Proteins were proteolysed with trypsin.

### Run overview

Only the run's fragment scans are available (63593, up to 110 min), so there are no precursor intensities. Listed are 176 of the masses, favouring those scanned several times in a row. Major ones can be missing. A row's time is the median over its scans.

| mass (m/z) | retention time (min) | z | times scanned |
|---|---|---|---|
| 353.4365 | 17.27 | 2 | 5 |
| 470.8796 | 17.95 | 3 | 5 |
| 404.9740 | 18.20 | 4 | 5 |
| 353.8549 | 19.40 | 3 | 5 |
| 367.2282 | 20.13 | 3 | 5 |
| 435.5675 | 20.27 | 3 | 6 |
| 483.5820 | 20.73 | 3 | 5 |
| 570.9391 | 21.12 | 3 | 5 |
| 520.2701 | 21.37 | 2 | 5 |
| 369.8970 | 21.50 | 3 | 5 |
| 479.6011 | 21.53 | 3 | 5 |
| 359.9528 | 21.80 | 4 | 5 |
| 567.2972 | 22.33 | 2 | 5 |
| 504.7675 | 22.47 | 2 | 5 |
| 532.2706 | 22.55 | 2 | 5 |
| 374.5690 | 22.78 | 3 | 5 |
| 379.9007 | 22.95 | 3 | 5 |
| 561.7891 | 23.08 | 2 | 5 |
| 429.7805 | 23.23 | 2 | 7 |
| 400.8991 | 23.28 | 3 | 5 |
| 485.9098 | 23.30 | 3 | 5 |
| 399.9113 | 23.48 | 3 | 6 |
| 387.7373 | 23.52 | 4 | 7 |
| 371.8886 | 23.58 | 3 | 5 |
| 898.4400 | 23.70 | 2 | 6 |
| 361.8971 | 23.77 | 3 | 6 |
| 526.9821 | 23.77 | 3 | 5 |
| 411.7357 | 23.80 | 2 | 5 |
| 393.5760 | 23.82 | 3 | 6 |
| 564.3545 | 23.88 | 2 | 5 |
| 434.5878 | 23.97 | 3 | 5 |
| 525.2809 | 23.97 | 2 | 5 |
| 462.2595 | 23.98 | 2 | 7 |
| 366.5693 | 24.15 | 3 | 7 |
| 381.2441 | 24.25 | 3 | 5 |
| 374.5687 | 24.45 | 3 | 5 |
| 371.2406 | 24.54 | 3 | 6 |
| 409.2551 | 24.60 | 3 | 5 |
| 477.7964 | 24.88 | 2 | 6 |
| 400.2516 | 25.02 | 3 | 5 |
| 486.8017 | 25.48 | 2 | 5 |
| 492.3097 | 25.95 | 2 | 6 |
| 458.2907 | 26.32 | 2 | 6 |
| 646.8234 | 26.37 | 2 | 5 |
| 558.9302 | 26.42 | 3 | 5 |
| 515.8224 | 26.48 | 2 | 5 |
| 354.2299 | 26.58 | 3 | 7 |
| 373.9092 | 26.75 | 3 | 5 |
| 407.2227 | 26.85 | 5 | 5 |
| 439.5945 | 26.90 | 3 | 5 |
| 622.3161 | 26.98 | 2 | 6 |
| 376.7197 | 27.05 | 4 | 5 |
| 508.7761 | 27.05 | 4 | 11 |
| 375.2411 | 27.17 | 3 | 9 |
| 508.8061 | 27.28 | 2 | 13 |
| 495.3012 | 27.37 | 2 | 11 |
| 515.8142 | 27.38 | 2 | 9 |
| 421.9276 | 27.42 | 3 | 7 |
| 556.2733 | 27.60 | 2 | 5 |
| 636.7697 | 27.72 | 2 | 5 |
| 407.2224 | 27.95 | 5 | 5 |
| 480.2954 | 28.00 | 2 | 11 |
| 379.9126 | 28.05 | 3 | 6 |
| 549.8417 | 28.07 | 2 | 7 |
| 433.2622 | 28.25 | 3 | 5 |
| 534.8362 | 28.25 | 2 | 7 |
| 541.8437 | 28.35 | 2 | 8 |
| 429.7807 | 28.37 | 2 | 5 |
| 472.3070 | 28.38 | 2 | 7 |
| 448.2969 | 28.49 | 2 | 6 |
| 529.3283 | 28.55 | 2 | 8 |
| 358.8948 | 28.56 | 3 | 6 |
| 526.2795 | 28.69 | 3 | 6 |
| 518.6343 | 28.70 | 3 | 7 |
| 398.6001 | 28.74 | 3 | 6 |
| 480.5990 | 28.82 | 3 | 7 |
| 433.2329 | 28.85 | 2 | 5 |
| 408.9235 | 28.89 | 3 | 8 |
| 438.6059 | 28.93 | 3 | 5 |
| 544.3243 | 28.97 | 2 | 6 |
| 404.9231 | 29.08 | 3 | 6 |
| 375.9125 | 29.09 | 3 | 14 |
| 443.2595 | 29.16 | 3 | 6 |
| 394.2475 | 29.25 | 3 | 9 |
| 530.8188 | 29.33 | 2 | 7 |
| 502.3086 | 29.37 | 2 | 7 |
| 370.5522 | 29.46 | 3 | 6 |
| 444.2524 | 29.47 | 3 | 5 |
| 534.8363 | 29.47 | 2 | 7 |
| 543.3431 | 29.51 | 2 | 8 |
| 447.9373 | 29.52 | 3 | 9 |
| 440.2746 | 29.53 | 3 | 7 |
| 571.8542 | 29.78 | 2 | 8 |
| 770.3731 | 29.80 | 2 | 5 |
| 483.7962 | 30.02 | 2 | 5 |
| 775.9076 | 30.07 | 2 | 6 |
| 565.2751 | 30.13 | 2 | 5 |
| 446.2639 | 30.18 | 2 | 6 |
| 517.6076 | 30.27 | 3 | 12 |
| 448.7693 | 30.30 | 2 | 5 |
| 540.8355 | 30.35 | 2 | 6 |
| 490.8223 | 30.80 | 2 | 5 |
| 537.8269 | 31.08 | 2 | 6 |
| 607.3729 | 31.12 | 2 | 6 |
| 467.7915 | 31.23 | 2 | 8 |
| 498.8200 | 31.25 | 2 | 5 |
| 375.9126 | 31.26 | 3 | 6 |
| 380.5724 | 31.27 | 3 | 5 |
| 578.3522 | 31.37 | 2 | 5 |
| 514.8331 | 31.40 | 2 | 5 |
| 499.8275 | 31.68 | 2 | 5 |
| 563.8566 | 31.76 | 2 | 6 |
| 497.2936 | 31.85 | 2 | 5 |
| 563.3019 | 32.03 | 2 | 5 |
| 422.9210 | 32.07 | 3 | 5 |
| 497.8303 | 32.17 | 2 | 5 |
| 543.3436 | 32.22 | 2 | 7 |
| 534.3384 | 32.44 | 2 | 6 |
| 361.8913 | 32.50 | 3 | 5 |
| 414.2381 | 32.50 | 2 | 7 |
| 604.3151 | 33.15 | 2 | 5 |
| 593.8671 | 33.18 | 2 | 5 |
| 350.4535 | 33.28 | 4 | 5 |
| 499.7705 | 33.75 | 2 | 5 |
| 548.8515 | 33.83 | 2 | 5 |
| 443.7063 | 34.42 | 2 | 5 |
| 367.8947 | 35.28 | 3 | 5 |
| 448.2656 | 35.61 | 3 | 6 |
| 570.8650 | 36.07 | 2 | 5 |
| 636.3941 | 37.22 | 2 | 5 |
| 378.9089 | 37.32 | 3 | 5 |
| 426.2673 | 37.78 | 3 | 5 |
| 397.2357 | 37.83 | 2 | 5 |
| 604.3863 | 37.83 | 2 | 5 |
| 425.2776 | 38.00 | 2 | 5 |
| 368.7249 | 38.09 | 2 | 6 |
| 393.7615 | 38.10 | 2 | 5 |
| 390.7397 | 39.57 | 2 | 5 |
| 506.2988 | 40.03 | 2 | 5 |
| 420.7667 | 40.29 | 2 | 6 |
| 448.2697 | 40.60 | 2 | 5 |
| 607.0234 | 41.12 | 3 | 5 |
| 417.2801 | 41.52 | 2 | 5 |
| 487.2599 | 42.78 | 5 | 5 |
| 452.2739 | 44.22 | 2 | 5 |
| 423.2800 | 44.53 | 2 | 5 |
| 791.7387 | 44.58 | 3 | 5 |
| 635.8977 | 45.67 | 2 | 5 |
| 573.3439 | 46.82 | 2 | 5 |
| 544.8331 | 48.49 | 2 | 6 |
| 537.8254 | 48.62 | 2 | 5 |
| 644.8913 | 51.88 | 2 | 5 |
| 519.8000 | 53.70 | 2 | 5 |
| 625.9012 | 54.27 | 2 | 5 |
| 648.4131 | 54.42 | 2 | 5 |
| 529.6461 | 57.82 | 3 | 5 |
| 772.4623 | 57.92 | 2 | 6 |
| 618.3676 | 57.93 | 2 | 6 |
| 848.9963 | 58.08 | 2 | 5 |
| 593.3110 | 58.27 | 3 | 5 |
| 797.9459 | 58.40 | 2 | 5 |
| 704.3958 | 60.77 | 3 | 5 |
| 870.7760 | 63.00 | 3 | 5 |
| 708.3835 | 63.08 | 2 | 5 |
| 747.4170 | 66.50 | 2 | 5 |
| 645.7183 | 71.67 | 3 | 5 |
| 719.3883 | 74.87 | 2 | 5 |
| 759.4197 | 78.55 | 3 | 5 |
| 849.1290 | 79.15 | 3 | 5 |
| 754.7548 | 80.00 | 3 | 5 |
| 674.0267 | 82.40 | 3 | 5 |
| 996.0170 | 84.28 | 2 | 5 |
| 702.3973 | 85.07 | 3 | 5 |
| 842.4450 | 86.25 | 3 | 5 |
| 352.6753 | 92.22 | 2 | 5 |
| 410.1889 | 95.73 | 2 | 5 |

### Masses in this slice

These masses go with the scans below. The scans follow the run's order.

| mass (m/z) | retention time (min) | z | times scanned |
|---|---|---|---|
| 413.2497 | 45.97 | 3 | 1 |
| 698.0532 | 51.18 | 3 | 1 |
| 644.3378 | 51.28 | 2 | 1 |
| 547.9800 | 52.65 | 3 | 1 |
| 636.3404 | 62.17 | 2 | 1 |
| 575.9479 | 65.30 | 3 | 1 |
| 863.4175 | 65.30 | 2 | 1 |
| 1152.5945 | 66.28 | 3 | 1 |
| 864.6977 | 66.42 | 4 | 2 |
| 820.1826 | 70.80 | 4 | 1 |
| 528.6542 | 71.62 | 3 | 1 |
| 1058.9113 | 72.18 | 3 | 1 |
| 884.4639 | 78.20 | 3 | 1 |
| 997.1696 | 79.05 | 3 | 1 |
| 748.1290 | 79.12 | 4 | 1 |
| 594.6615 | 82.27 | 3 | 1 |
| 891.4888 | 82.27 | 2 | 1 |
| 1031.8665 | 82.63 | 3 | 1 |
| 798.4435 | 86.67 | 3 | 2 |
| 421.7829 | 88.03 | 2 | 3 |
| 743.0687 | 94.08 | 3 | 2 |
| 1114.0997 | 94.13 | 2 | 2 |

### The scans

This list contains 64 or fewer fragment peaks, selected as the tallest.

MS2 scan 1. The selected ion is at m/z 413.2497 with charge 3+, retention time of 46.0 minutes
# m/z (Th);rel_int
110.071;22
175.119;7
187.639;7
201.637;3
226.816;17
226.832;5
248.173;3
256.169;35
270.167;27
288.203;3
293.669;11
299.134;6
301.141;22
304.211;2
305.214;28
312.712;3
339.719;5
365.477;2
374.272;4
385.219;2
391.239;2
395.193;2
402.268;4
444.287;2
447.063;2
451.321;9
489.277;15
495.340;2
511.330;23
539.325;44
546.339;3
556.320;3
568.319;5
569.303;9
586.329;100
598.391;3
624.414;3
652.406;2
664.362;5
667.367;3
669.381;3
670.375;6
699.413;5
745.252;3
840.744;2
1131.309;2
Peaks accounted for:
- y(1)+, 175.119
- y(2)+, 288.203
- y(4)+, 489.277
- y(5)+, 586.329
- y(5)++, 293.669
- y(6)+, 699.413
- b(1)+, 402.268
- b(2)+, 539.325
- b(2)++, 270.167
- b(3)+, 652.406
- y(3)-NH3+, 385.219
- y(5)-H2O+, 568.319
- y(5)-NH3+, 569.303
- a(1)+, 374.272
- a(2)+, 511.330
- a(3)+, 624.414
- PSN internal, 299.134
- imm H, 110.071
- cleaved tag, 305.214
Best match: [TMTpro]-PHIPSNLR (0.99)

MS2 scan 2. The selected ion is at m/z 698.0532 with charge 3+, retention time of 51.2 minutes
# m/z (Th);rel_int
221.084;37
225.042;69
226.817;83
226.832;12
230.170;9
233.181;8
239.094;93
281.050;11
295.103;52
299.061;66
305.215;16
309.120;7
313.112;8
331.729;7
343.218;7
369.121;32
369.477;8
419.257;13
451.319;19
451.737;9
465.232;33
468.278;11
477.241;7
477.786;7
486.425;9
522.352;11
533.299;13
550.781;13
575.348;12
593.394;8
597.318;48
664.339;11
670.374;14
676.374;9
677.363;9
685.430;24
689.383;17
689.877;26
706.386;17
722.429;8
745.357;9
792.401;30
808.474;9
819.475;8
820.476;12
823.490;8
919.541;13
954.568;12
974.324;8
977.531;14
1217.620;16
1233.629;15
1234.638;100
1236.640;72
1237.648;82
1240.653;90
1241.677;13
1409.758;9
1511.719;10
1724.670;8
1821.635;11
Peaks accounted for:
- y(1)+, 451.319
- y(2)+, 522.352
- y(3)+, 593.394
- y(4)+, 722.429
- y(5)+, 823.490
- b(1)+, 419.257
- b(2)+, 533.299
- b(3)+, 664.339
- b(4)+, 792.401
- b(5)++, 465.232
- y(6)-NH3+, 919.541
- cleaved tag, 305.215
Best match: [TMTpro]-NNMQHVAGITEAAK[TMTpro] (0.90)
Likely interfering peptide: [TMTpro]-NGVMIVNTSR (2+), giving y(4)+ 477.241, b(3)+ 575.348, b(4)+ 706.386, b(5)+ 819.475

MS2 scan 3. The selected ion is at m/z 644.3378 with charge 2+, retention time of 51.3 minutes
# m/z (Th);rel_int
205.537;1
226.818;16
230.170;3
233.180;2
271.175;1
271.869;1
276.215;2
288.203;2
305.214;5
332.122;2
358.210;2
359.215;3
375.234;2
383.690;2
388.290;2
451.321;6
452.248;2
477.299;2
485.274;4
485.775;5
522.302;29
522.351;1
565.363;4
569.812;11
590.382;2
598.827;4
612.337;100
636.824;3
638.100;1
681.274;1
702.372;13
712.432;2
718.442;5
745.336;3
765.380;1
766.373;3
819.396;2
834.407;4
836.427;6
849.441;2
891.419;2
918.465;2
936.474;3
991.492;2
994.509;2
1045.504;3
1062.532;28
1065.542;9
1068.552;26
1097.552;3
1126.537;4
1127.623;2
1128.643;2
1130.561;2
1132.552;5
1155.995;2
Peaks accounted for:
- y(2)+, 288.203
- y(3)+, 375.234
- y(4)+, 522.302
- y(6)+, 765.380
- y(7)+, 836.427
- b(1)+, 452.248
- b(4)+, 766.373
- y(2)-NH3+, 271.175
- y(3)-NH3+, 358.210
- y(7)-NH3+, 819.396
- b(4)-CH4SO+, 702.372
- b(5)-CH4SO+, 849.441
- b(6)-CH4SO+, 936.474
- prec-CH4SO++, 612.337
- cleaved tag, 305.214
Best match: [TMTpro]-M[Oxidation]AQDFSLR (0.90)

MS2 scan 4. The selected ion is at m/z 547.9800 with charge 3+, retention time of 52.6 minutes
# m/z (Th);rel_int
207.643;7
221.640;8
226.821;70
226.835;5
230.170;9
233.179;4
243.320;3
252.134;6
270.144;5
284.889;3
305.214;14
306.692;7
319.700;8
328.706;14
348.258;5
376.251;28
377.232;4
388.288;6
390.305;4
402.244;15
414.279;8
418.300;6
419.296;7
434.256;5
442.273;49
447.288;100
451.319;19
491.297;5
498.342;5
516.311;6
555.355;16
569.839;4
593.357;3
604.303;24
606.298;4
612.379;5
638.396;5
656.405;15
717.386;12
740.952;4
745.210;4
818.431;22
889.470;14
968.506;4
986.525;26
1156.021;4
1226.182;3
Peaks accounted for:
- y(3)+, 402.244
- y(5)+, 604.303
- y(6)+, 717.386
- y(7)+, 818.431
- y(8)+, 889.470
- y(9)+, 986.525
- b(1)+, 442.273
- b(1)++, 221.640
- b(2)+, 555.355
- b(3)+, 656.405
- b(3)++, 328.706
- b(4)++, 377.232
- y(9)-H2O+, 968.506
- b(3)-H2O+, 638.396
- b(3)-H2O++, 319.700
- a(1)+, 414.279
- TPA-H2O internal, 252.134
- TPA internal, 270.144
- cleaved tag, 305.214
Best match: [TMTpro]-HLTPATISDINR (0.99)

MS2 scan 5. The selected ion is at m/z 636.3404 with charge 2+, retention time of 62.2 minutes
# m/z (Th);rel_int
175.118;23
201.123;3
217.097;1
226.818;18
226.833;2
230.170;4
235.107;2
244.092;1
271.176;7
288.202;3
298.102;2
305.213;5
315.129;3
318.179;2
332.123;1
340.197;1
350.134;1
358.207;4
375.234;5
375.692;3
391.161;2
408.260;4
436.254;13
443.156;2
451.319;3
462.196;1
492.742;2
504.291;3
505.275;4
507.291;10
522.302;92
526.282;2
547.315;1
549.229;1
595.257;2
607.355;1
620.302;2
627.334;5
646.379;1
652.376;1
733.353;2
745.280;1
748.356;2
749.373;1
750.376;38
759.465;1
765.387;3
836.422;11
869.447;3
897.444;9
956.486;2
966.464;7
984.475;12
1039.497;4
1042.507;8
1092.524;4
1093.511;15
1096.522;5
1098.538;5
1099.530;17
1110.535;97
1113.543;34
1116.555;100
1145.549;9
Compared with scan 3, the neutral mass is about 15.99 Da lighter. Shared peaks include scan 3's y(2)+, y(3)+, y(4)+, y(6)+ and y(7)+. Moved by the same mass: scan 3's b(1)+ to 436.254, b(4)+ to 750.376.
Peaks accounted for:
- y(1)+, 175.118
- y(2)+, 288.202
- y(3)+, 375.234
- y(4)+, 522.302
- y(6)+, 765.387
- y(7)+, 836.422
- b(1)+, 436.254
- b(2)+, 507.291
- b(4)+, 750.376
- b(5)+, 897.444
- b(6)+, 984.475
- y(2)-NH3+, 271.176
- y(3)-NH3+, 358.207
- y(4)-H2O+, 504.291
- y(4)-NH3+, 505.275
- y(5)-NH3+, 620.302
- y(6)-NH3+, 748.356
- b(4)-NH3+, 733.353
- b(6)-H2O+, 966.464
- a(1)+, 408.260
- a(3)+, 607.355
- a(5)+, 869.447
- a(6)+, 956.486
- prec-H2O++, 627.334
- SL internal, 201.123
- FS-H2O internal, 217.097
- FS internal, 235.107
- QD internal, 244.092
- AQD internal, 315.129
- DFS-H2O internal, 332.123
- DFS internal, 350.134
- QDF internal, 391.161
- AQDF internal, 462.196
- cleaved tag, 305.213
Best match: [TMTpro]-MAQDFSLR (0.99)

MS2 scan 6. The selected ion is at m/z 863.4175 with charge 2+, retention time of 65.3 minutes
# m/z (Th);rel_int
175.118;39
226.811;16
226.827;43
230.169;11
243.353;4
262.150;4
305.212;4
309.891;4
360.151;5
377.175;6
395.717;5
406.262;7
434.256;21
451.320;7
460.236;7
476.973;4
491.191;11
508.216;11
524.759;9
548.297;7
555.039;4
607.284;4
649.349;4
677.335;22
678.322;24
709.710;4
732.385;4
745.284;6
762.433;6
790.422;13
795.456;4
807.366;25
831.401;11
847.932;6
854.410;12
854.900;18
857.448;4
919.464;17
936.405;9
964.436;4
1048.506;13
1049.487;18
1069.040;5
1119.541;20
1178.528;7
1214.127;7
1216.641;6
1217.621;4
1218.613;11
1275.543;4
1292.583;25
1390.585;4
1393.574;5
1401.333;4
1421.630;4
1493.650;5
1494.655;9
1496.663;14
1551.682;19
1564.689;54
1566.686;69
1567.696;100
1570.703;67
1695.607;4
Peaks accounted for:
- y(1)+, 175.118
- y(3)+, 377.175
- y(4)+, 508.216
- y(5)+, 607.284
- y(6)+, 678.322
- y(7)+, 807.366
- y(8)+, 936.405
- y(9)+, 1049.487
- y(10)+, 1178.528
- y(11)+, 1292.583
- b(1)+, 434.256
- b(2)+, 548.297
- b(3)+, 677.335
- b(4)+, 790.422
- b(5)+, 919.464
- b(6)+, 1048.506
- b(7)+, 1119.541
- b(8)+, 1218.613
- y(3)-NH3+, 360.151
- y(4)-NH3+, 491.191
- y(11)-NH3+, 1275.543
- a(1)+, 406.262
- a(3)+, 649.349
- a(4)+, 762.433
- prec-H2O++, 854.410
- prec-NH3++, 854.900
- cleaved tag, 305.212
Best match: [TMTpro]-ENELEEAVMSDR (0.99)

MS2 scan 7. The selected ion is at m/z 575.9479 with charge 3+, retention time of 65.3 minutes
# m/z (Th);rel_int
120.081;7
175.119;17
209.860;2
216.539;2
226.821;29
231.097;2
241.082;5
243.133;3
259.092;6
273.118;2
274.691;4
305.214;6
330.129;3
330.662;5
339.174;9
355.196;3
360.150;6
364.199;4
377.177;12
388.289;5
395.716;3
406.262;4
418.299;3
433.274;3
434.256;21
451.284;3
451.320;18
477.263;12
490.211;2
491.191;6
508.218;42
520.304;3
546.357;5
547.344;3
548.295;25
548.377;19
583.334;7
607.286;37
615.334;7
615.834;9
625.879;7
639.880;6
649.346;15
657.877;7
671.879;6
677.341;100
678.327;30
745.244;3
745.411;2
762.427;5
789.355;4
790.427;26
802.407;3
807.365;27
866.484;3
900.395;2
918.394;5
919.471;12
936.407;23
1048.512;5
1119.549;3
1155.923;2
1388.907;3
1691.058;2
Same neutral mass as scan 6, at another charge and at about the same time. The peaks in common include scan 6's b(7)+, y(1)+, y(3)+, y(4)+, y(5)+, y(6)+, y(7)+ and y(8)+.
Peaks accounted for:
- y(1)+, 175.119
- y(3)+, 377.177
- y(4)+, 508.218
- y(5)+, 607.286
- y(6)+, 678.327
- y(7)+, 807.365
- y(8)+, 936.407
- b(1)+, 434.256
- b(2)+, 548.295
- b(3)+, 677.341
- b(4)+, 790.427
- b(5)+, 919.471
- b(6)+, 1048.512
- b(7)+, 1119.549
- y(2)-NH3+, 273.118
- y(3)-NH3+, 360.150
- y(4)-H2O+, 490.211
- y(4)-NH3+, 491.191
- y(6)-H2O++, 330.662
- y(7)-H2O+, 789.355
- y(8)-H2O+, 918.394
- a(1)+, 406.262
- a(2)+, 520.304
- a(3)+, 649.346
- a(4)+, 762.427
- EE-CO internal, 231.097
- EE-H2O internal, 241.082
- EL internal, 243.133
- EE internal, 259.092
- EEA internal, 330.129
- cleaved tag, 305.214
Best match: [TMTpro]-ENELEEAVMSDR (0.99)

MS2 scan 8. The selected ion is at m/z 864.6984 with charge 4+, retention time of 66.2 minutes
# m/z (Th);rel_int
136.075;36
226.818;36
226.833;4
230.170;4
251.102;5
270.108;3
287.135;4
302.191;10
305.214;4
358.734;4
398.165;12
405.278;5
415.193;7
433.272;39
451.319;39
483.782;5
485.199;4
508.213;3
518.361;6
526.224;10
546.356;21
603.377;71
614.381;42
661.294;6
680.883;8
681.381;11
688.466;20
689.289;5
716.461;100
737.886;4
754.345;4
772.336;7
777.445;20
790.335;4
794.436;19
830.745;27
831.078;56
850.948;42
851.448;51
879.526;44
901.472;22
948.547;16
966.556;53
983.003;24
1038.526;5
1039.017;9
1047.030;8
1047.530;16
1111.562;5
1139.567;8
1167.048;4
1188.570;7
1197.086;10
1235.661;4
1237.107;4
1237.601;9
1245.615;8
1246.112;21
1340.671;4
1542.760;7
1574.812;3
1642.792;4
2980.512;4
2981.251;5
Peaks accounted for:
- y(1)+, 451.319
- y(2)+, 614.381
- y(3)+, 777.445
- y(8)++, 680.883
- y(11)++, 850.948
- y(12)++, 901.472
- y(13)++, 983.003
- y(14)++, 1047.030
- y(16)++, 1139.567
- y(17)++, 1197.086
- y(18)++, 1245.615
- y(18)+++, 830.745
- b(1)+, 433.272
- b(2)+, 546.356
- b(3)+, 603.377
- b(4)+, 716.461
- b(5)+, 879.526
- b(6)+, 966.556
- b(9)+, 1235.661
- y(14)-NH3++, 1038.526
- y(17)-NH3++, 1188.570
- y(18)-NH3++, 1237.107
- b(6)-H2O+, 948.547
- b(19)-H2O++, 1246.112
- a(1)+, 405.278
- a(2)+, 518.361
- a(4)+, 688.466
- YS internal, 251.102
- PN[Deamidated]G internal, 270.108
- PN[Deamidated]GQ internal, 398.165
- PN[Deamidated]GQQ internal, 526.224
- PN[Deamidated]GQQY internal, 689.289
- PQDREQ internal, 754.345
- imm Y, 136.075
- cleaved tag, 305.214
- y(8)++ M+1, 681.381
- y(18)+++ M+1, 831.078
- y(11)++ M+1, 851.448
- y(14)++ M+1, 1047.530
- y(18)-NH3++ M+1, 1237.601
Best match: [TMTpro]-QIGIYSPN[Deamidated]GQQYTPQDREQVAYYK[TMTpro] (0.95)

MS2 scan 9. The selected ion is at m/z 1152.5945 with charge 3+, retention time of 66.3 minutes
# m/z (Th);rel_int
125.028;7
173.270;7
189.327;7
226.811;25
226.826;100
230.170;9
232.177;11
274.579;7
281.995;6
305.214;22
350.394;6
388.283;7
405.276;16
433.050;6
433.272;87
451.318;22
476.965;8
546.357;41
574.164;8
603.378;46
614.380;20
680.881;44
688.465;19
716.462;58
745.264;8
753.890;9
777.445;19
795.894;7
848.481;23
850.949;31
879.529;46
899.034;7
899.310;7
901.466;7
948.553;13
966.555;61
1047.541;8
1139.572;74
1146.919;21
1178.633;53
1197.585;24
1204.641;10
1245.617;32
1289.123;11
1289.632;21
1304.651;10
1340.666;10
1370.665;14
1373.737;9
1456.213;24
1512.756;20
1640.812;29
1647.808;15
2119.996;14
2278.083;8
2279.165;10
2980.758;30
The same neutral mass as scan 8, at another charge and at about the same time. The peaks in common include scan 8's y(1)+, y(2)+, y(3)+, y(8)++, y(11)++, y(12)++, y(16)++ and y(18)++.
Peaks accounted for:
- y(1)+, 451.318
- y(2)+, 614.380
- y(3)+, 777.445
- y(4)+, 848.481
- y(7)+, 1204.641
- y(8)++, 680.881
- y(11)++, 850.949
- y(12)++, 901.466
- y(16)++, 1139.572
- y(18)++, 1245.617
- y(19)++, 1289.123
- y(20)++, 1370.665
- b(1)+, 433.272
- b(2)+, 546.357
- b(3)+, 603.378
- b(4)+, 716.462
- b(5)+, 879.529
- b(6)+, 966.555
- b(8)+, 1178.633
- b(20)++, 1304.651
- b(6)-H2O+, 948.553
- a(1)+, 405.276
- a(4)+, 688.465
- prec-NH3+++, 1146.919
- cleaved tag, 305.214
- y(19)++ M+1, 1289.632
Best match: [TMTpro]-QIGIYSPN[Deamidated]GQQYTPQDREQVAYYK[TMTpro] (0.99)

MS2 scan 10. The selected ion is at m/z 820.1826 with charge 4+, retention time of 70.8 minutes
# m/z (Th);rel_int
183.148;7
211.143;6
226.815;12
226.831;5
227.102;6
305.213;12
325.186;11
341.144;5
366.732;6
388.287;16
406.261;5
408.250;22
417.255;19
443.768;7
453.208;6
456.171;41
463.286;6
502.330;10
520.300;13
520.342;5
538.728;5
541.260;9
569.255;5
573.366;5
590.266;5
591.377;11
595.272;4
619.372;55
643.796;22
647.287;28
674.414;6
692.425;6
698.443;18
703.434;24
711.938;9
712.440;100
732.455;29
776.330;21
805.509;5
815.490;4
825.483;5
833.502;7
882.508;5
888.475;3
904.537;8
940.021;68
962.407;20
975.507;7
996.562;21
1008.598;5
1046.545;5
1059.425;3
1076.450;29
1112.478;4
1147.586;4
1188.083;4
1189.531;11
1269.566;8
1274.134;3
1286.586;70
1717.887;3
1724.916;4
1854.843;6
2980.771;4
Peaks accounted for:
- y(3)+, 453.208
- y(4)+, 590.266
- y(5)+, 647.287
- y(6)+, 776.330
- y(7)+, 962.407
- y(8)+, 1076.450
- y(8)++, 538.728
- y(9)+, 1189.531
- y(9)++, 595.272
- y(10)+, 1286.586
- y(10)++, 643.796
- y(15)+, 1854.843
- b(1)+, 406.261
- b(2)+, 463.286
- b(3)+, 520.300
- b(4)+, 619.372
- b(5)+, 732.455
- b(6)+, 833.502
- b(7)+, 904.537
- b(9)++, 712.440
- b(11)++, 825.483
- b(12)++, 882.508
- b(13)++, 940.021
- b(14)++, 996.562
- y(8)-NH3+, 1059.425
- y(10)-NH3+, 1269.566
- b(6)-H2O+, 815.490
- b(9)-H2O++, 703.434
- a(4)+, 591.377
- a(6)+, 805.509
- IP-CO internal, 183.148
- IP internal, 211.143
- PE internal, 227.102
- PLN internal, 325.186
- PEN internal, 341.144
- PEND internal, 456.171
- SK[TMTpro]-H2O internal, 502.330
- SK[TMTpro] internal, 520.342
- PENDI internal, 569.255
- TASK[TMTpro] internal, 692.425
- cleaved tag, 305.213
Best match: [TMTpro]-TGGVLTASK[TMTpro]PENDIPLNWEGHYDR (0.99)

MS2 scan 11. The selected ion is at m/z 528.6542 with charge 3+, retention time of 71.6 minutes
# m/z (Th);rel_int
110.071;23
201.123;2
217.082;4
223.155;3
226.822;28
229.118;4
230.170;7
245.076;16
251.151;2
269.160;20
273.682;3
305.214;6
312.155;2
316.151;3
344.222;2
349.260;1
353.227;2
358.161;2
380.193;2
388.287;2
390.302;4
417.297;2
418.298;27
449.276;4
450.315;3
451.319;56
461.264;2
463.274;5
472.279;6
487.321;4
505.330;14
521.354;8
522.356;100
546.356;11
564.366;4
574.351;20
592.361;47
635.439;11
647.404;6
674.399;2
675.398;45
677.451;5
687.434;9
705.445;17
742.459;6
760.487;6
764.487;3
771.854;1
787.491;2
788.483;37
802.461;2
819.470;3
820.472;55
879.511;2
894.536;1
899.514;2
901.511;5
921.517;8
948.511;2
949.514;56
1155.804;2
Peaks accounted for:
- y(1)+, 451.319
- y(2)+, 522.356
- y(3)+, 635.439
- y(4)+, 764.487
- y(5)+, 879.511
- b(1)+, 418.298
- b(2)+, 505.330
- b(3)+, 592.361
- b(4)+, 705.445
- b(5)+, 820.472
- b(6)+, 949.514
- b(2)-H2O+, 487.321
- b(3)-H2O+, 574.351
- b(4)-H2O+, 687.434
- b(5)-H2O+, 802.461
- a(1)+, 390.302
- a(3)+, 564.366
- a(4)+, 677.451
- a(6)+, 921.517
- SI internal, 201.123
- DE-CO internal, 217.082
- ID internal, 229.118
- DE internal, 245.076
- SID internal, 316.151
- IDE internal, 358.161
- cleaved tag, 305.214
Best match: [TMTpro]-LSSIDEIAK[TMTpro] (0.99)

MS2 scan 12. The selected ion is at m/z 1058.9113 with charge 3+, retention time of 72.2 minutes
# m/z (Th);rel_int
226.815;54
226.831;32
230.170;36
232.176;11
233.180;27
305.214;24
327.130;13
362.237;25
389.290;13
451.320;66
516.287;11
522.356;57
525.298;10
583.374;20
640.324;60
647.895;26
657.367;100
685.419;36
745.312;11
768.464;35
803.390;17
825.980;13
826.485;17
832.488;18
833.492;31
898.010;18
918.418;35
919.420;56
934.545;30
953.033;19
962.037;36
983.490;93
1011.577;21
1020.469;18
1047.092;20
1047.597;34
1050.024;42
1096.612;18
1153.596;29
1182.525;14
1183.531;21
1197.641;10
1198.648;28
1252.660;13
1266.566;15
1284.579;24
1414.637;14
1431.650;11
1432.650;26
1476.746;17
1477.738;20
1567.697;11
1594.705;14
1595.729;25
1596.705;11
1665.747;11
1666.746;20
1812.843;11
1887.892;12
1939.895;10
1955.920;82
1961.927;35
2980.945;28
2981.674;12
Peaks accounted for:
- y(6)+, 657.367
- y(9)+, 983.490
- y(11)+, 1153.596
- y(12)+, 1252.660
- b(5)++, 583.374
- b(6)++, 647.895
- b(8)++, 768.464
- b(9)++, 825.980
- b(11)++, 898.010
- b(12)++, 962.037
- b(13)++, 1011.577
- b(14)++, 1047.092
- b(12)-H2O++, 953.033
- PND internal, 327.130
- cleaved tag, 305.214
- b(9)++ M+1, 826.485
- b(14)++ M+1, 1047.597
Best match: [TMTpro]-IK[TMTpro]SLDELQDGSQVAVPNDPTNLGR (0.90)
Likely interfering peptide: [TMTpro]-GYDYDTYTFYAK[TMTpro] (2+), giving y(1)+ 451.320, y(2)+ 522.356, b(2)+ 525.298, b(3)+ 640.324, y(3)+ 685.419, b(4)+ 803.390, y(4)+ 832.488, b(5)+ 918.418, b(7)+ 1182.525, y(7)+ 1197.641

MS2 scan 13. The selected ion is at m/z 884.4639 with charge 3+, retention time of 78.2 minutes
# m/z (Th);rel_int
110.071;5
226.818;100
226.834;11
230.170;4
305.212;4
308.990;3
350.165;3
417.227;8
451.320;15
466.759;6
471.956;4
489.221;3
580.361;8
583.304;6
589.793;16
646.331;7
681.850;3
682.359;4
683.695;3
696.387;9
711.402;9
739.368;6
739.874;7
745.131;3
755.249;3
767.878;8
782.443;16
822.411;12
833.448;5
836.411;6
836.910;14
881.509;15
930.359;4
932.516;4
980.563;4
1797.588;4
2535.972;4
Peaks accounted for:
- y(1)+, 451.320
- y(2)+, 580.361
- y(3)+, 711.402
- y(4)+, 782.443
- y(5)+, 881.509
- b(2)+, 583.304
- b(3)+, 696.387
- b(4)+, 833.448
- b(4)++, 417.227
- b(5)+, 932.516
- b(5)++, 466.759
- b(7)++, 589.793
- b(8)++, 646.331
- b(9)++, 681.850
- b(10)++, 739.368
- b(11)++, 767.878
- b(12)++, 836.411
- imm H, 110.071
- cleaved tag, 305.212
- b(10)++ M+1, 739.874
Best match: [TMTpro]-DYIHVMDLADGHVVAMEK[TMTpro] (0.99)

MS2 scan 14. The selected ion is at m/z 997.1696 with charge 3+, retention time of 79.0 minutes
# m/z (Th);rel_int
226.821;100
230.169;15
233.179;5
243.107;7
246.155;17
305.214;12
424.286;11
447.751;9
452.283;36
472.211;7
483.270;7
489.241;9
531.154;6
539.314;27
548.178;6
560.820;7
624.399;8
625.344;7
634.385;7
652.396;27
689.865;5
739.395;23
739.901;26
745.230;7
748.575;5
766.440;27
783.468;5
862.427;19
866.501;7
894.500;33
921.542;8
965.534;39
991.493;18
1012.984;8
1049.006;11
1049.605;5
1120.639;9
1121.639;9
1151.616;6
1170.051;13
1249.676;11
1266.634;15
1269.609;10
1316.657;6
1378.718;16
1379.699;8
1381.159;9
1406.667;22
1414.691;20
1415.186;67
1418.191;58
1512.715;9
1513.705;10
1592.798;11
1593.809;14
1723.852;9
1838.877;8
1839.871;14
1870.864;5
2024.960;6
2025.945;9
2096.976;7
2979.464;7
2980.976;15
Peaks accounted for:
- y(2)+, 246.155
- y(4)+, 489.241
- y(5)+, 921.542
- y(6)+, 1049.605
- y(7)+, 1120.639
- y(7)++, 560.820
- y(8)+, 1249.676
- y(8)++, 625.344
- y(9)+, 1378.718
- y(9)++, 689.865
- y(10)++, 739.395
- y(11)+, 1592.798
- y(12)+, 1723.852
- y(12)++, 862.427
- y(13)+, 1838.877
- y(14)+, 2024.960
- y(14)++, 1012.984
- y(19)++, 1269.609
- b(1)+, 452.283
- b(2)+, 539.314
- b(3)+, 652.396
- b(4)+, 766.440
- b(5)+, 894.500
- b(6)+, 965.534
- b(7)+, 1151.616
- b(8)+, 1266.634
- b(10)+, 1512.715
- y(4)-NH3+, 472.211
- b(3)-H2O+, 634.385
- a(1)+, 424.286
- a(3)+, 624.399
- a(5)+, 866.501
- prec-NH3+++, 991.493
- NQ internal, 243.107
- WDMD internal, 548.178
- cleaved tag, 305.214
- y(10)++ M+1, 739.901
- y(7)+ M+1, 1121.639
- b(10)+ M+1, 1513.705
- y(11)+ M+1, 1593.809
- y(13)+ M+1, 1839.871
Best match: [TMTpro]-FSINQAWDMDVEEAQK[TMTpro]NEAR (0.99)

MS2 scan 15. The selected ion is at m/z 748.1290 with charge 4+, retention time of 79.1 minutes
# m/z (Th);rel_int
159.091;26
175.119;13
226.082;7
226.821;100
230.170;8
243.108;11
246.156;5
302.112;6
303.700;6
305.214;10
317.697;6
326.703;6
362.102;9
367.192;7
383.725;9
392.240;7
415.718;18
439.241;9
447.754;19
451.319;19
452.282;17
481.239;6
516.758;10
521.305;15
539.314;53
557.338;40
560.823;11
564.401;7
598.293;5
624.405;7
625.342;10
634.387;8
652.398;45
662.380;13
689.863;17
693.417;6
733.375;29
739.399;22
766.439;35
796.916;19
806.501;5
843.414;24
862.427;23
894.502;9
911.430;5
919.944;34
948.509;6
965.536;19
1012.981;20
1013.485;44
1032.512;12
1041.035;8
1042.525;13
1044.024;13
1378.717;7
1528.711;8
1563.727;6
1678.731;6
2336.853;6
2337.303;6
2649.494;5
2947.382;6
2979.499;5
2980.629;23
The same neutral mass as scan 14, at another charge and at about the same time. The peaks in common include scan 14's y(2)+, y(7)++, y(8)++, y(9)+, y(9)++, y(10)++, y(12)++ and y(14)++.
Peaks accounted for:
- y(1)+, 175.119
- y(2)+, 246.156
- y(7)++, 560.823
- y(8)++, 625.342
- y(9)+, 1378.717
- y(9)++, 689.863
- y(10)++, 739.399
- y(11)++, 796.916
- y(12)++, 862.427
- y(13)++, 919.944
- y(14)++, 1012.981
- b(1)+, 452.282
- b(2)+, 539.314
- b(3)+, 652.398
- b(4)+, 766.439
- b(5)+, 894.502
- b(6)+, 965.536
- y(13)-NH3++, 911.430
- b(2)-H2O+, 521.305
- b(3)-H2O+, 634.387
- b(6)-NH3+, 948.509
- a(3)+, 624.405
- NQ internal, 243.108
- WD internal, 302.112
- DMD internal, 362.102
- imm W, 159.091
- cleaved tag, 305.214
- y(14)++ M+1, 1013.485
Best match: [TMTpro]-FSINQAWDMDVEEAQK[TMTpro]NEAR (0.99)

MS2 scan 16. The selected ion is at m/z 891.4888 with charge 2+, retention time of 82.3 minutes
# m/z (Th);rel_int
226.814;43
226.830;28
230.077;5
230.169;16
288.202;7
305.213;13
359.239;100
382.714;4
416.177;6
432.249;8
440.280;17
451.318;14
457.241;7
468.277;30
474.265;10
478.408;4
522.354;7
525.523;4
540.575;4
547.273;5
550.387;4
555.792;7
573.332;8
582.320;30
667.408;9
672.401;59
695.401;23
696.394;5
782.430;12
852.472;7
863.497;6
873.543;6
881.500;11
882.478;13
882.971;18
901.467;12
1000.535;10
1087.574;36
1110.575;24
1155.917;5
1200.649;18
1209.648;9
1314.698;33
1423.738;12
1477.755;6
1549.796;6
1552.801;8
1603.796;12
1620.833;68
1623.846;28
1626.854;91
Peaks accounted for:
- y(2)+, 288.202
- y(3)+, 359.239
- y(4)+, 474.265
- y(5)+, 573.332
- y(6)+, 672.401
- y(8)+, 901.467
- y(9)+, 1000.535
- y(10)+, 1087.574
- y(11)+, 1200.649
- y(12)+, 1314.698
- b(1)+, 468.277
- b(2)+, 582.320
- b(3)+, 695.401
- b(4)+, 782.430
- b(5)+, 881.500
- b(7)+, 1110.575
- b(8)+, 1209.648
- b(10)+, 1423.738
- y(4)-NH3+, 457.241
- b(5)-H2O+, 863.497
- b(11)-NH3+, 1477.755
- a(1)+, 440.280
- a(3)+, 667.408
- prec-H2O++, 882.478
- prec-NH3++, 882.971
- ND internal, 230.077
- SVND internal, 416.177
- cleaved tag, 305.213
Best match: [TMTpro]-YNISVNDVVDAIR (0.99)

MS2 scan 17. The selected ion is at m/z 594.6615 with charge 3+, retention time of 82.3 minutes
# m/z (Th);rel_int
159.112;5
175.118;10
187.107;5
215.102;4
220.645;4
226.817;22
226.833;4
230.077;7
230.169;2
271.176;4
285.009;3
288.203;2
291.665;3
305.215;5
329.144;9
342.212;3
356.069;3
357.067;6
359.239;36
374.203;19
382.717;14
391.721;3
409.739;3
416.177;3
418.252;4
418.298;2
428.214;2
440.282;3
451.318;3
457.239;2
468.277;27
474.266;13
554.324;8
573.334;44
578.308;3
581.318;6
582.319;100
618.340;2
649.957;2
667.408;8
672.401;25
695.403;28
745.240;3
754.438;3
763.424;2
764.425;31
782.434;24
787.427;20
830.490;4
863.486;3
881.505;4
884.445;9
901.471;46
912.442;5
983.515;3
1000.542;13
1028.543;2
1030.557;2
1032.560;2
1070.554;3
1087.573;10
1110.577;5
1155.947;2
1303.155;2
The same neutral mass as scan 16, in a different charge state and at about the same time. Shared peaks include scan 16's y(2)+, y(3)+, y(4)+, y(5)+, y(6)+, y(8)+, y(9)+ and y(10)+.
Peaks accounted for:
- y(1)+, 175.118
- y(2)+, 288.203
- y(3)+, 359.239
- y(4)+, 474.266
- y(5)+, 573.334
- y(6)+, 672.401
- y(7)+, 787.427
- y(8)+, 901.471
- y(9)+, 1000.542
- y(10)+, 1087.573
- b(1)+, 468.277
- b(2)+, 582.319
- b(3)+, 695.403
- b(4)+, 782.434
- b(5)+, 881.505
- b(7)+, 1110.577
- y(2)-NH3+, 271.176
- y(3)-NH3+, 342.212
- y(4)-NH3+, 457.239
- y(8)-NH3+, 884.445
- y(9)-NH3+, 983.515
- y(10)-NH3+, 1070.554
- b(4)-H2O+, 764.425
- b(5)-H2O+, 863.486
- a(1)+, 440.282
- a(2)+, 554.324
- a(3)+, 667.408
- a(4)+, 754.438
- SV-CO internal, 159.112
- SV internal, 187.107
- DV internal, 215.102
- ND internal, 230.077
- VND internal, 329.144
- SVND internal, 416.177
- VNDV internal, 428.214
- cleaved tag, 305.215
Best match: [TMTpro]-YNISVNDVVDAIR (0.99)

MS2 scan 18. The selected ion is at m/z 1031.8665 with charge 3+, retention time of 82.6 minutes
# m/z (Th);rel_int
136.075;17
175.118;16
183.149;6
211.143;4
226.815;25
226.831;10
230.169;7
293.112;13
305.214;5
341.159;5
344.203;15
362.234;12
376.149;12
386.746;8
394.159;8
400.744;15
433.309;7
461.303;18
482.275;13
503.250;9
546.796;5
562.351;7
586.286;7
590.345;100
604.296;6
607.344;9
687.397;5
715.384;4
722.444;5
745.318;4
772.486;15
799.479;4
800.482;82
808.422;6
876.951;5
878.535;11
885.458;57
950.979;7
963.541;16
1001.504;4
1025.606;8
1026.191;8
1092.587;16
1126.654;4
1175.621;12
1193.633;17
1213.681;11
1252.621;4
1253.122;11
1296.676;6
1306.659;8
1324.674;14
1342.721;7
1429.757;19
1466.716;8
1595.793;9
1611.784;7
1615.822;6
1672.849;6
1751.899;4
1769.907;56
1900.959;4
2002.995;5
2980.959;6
Peaks accounted for:
- y(1)+, 175.118
- y(3)+, 722.444
- y(5)+, 878.535
- y(6)+, 1025.606
- y(7)+, 1126.654
- y(8)+, 1213.681
- y(8)++, 607.344
- y(9)+, 1342.721
- y(10)+, 1429.757
- y(10)++, 715.384
- y(11)+, 1615.822
- y(11)++, 808.422
- y(12)+, 1672.849
- y(13)+, 1769.907
- y(13)++, 885.458
- y(14)+, 1900.959
- y(14)++, 950.979
- y(15)++, 1001.504
- y(19)++, 1252.621
- b(1)+, 362.234
- b(2)+, 461.303
- b(3)+, 590.345
- b(4)+, 687.397
- b(5)+, 800.482
- b(6)+, 963.541
- b(7)+, 1092.587
- b(8)+, 1193.633
- b(9)+, 1324.674
- y(13)-H2O+, 1751.899
- y(13)-NH3++, 876.951
- b(8)-H2O+, 1175.621
- b(9)-H2O+, 1306.659
- a(2)+, 433.309
- a(3)+, 562.351
- a(5)+, 772.486
- a(9)+, 1296.676
- prec-NH3+++, 1026.191
- PI-CO internal, 183.149
- PI internal, 211.143
- YE internal, 293.112
- PGW internal, 341.159
- YET-H2O internal, 376.149
- YET internal, 394.159
- EPIY internal, 503.250
- PIYET internal, 604.296
- imm Y, 136.075
- cleaved tag, 305.214
- y(19)++ M+1, 1253.122
Best match: [TMTpro]-GVEPIYETMPGWSESTFGVK[TMTpro]DR (0.99)

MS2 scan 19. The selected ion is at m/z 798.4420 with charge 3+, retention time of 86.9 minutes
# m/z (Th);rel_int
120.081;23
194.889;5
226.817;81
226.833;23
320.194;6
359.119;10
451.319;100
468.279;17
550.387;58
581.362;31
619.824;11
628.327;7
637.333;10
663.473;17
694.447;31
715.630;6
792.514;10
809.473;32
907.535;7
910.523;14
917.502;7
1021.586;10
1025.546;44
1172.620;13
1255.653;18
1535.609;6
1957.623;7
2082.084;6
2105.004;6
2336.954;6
Peaks accounted for:
- y(1)+, 451.319
- y(2)+, 550.387
- y(3)+, 663.473
- y(4)+, 792.514
- y(5)+, 907.535
- y(6)+, 1021.586
- b(1)+, 468.279
- b(2)+, 581.362
- b(3)+, 694.447
- b(4)+, 809.473
- b(5)+, 910.523
- b(6)+, 1025.546
- b(7)+, 1172.620
- b(8)-H2O+, 1255.653
- NDE internal, 359.119
- imm F, 120.081
Best match: [TMTpro]-YLLDTDFTVNDELVK[TMTpro] (0.99)

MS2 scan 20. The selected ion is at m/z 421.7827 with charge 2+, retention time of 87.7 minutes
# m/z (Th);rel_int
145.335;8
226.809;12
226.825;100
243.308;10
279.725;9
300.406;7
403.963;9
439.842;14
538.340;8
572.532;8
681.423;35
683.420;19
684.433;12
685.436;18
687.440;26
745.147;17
Peaks accounted for: no assignments
Best match: not identified

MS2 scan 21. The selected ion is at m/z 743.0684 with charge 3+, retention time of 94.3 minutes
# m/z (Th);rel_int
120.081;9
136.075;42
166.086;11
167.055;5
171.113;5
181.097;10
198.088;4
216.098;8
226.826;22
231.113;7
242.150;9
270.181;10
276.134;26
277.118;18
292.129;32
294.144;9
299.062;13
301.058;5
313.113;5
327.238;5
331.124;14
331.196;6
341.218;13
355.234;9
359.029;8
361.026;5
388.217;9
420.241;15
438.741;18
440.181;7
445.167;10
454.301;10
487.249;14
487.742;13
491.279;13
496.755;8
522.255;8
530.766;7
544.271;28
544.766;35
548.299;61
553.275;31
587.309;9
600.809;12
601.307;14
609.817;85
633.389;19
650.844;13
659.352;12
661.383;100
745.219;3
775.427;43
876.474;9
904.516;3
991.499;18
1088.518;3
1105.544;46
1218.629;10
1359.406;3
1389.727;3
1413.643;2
Peaks accounted for:
- y(1)+, 166.086
- y(2)+, 294.144
- b(1)+, 420.241
- b(2)+, 491.279
- b(3)+, 548.299
- b(4)+, 661.383
- b(5)+, 775.427
- b(6)+, 876.474
- b(7)+, 991.499
- b(8)+, 1105.544
- b(9)+, 1218.629
- y(2)-H2O+, 276.134
- y(2)-NH3+, 277.118
- y(3)-NH3+, 440.181
- b(8)-NH3+, 1088.518
- a(4)+, 633.389
- GI internal, 171.113
- NT-H2O internal, 198.088
- NT internal, 216.098
- AGI internal, 242.150
- GLV internal, 270.181
- YQ internal, 292.129
- NTD-H2O internal, 313.113
- NTD internal, 331.124
- VALG internal, 341.218
- ALGL internal, 355.234
- NTDN internal, 445.167
- imm F, 120.081
- imm Y, 136.075
Best match: [TMTpro]-DAGINTDNIVALGLVYQF (0.99)

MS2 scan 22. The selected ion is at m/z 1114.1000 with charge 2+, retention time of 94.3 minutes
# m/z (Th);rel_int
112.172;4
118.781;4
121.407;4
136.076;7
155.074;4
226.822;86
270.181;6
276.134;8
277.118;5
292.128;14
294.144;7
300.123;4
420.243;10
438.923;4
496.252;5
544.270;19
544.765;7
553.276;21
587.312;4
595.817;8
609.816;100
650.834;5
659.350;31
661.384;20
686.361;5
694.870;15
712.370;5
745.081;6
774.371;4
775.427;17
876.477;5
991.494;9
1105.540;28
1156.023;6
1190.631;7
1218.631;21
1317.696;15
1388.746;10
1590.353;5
Same neutral mass as scan 21, in a different charge state and at about the same time. Shared peaks include that scan's b(1)+, b(4)+, b(5)+, b(6)+, b(7)+, b(8)+, b(9)+ and y(2)+.
Peaks accounted for:
- y(2)+, 294.144
- b(1)+, 420.243
- b(4)+, 661.384
- b(5)+, 775.427
- b(6)+, 876.477
- b(7)+, 991.494
- b(8)+, 1105.540
- b(9)+, 1218.631
- b(10)+, 1317.696
- b(11)+, 1388.746
- y(2)-H2O+, 276.134
- y(2)-NH3+, 277.118
- a(9)+, 1190.631
- GLV internal, 270.181
- imm Y, 136.076
Best match: [TMTpro]-DAGINTDNIVALGLVYQF (0.99)

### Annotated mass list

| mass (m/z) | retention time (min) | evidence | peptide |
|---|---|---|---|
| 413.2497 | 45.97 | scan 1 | [TMTpro]-PHIPSNLR |
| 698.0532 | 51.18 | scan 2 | [TMTpro]-NNMQHVAGITEAAK[TMTpro] |
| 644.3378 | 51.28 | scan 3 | [TMTpro]-M[Oxidation]AQDFSLR |
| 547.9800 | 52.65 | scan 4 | [TMTpro]-HLTPATISDINR |
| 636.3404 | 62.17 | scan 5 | [TMTpro]-MAQDFSLR |
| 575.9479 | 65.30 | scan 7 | [TMTpro]-ENELEEAVMSDR |
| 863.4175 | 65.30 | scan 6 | [TMTpro]-ENELEEAVMSDR |
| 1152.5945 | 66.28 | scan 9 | [TMTpro]-QIGIYSPN[Deamidated]GQQYTPQDREQVAYYK[TMTpro] |
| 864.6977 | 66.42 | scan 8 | [TMTpro]-QIGIYSPN[Deamidated]GQQYTPQDREQVAYYK[TMTpro] |
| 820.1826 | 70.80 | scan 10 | [TMTpro]-TGGVLTASK[TMTpro]PENDIPLNWEGHYDR |
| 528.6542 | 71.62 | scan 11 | [TMTpro]-LSSIDEIAK[TMTpro] |
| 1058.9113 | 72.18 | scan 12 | [TMTpro]-IK[TMTpro]SLDELQDGSQVAVPNDPTNLGR |
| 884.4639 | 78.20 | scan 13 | [TMTpro]-DYIHVMDLADGHVVAMEK[TMTpro] |
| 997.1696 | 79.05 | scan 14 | [TMTpro]-FSINQAWDMDVEEAQK[TMTpro]NEAR |
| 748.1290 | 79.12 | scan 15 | [TMTpro]-FSINQAWDMDVEEAQK[TMTpro]NEAR |
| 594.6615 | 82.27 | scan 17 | [TMTpro]-YNISVNDVVDAIR |
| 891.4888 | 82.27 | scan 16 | [TMTpro]-YNISVNDVVDAIR |
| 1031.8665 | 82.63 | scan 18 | [TMTpro]-GVEPIYETMPGWSESTFGVK[TMTpro]DR |
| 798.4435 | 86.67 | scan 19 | [TMTpro]-YLLDTDFTVNDELVK[TMTpro] |
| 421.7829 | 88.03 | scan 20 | unknown |
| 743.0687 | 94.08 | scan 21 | [TMTpro]-DAGINTDNIVALGLVYQF |
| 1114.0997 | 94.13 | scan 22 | [TMTpro]-DAGINTDNIVALGLVYQF |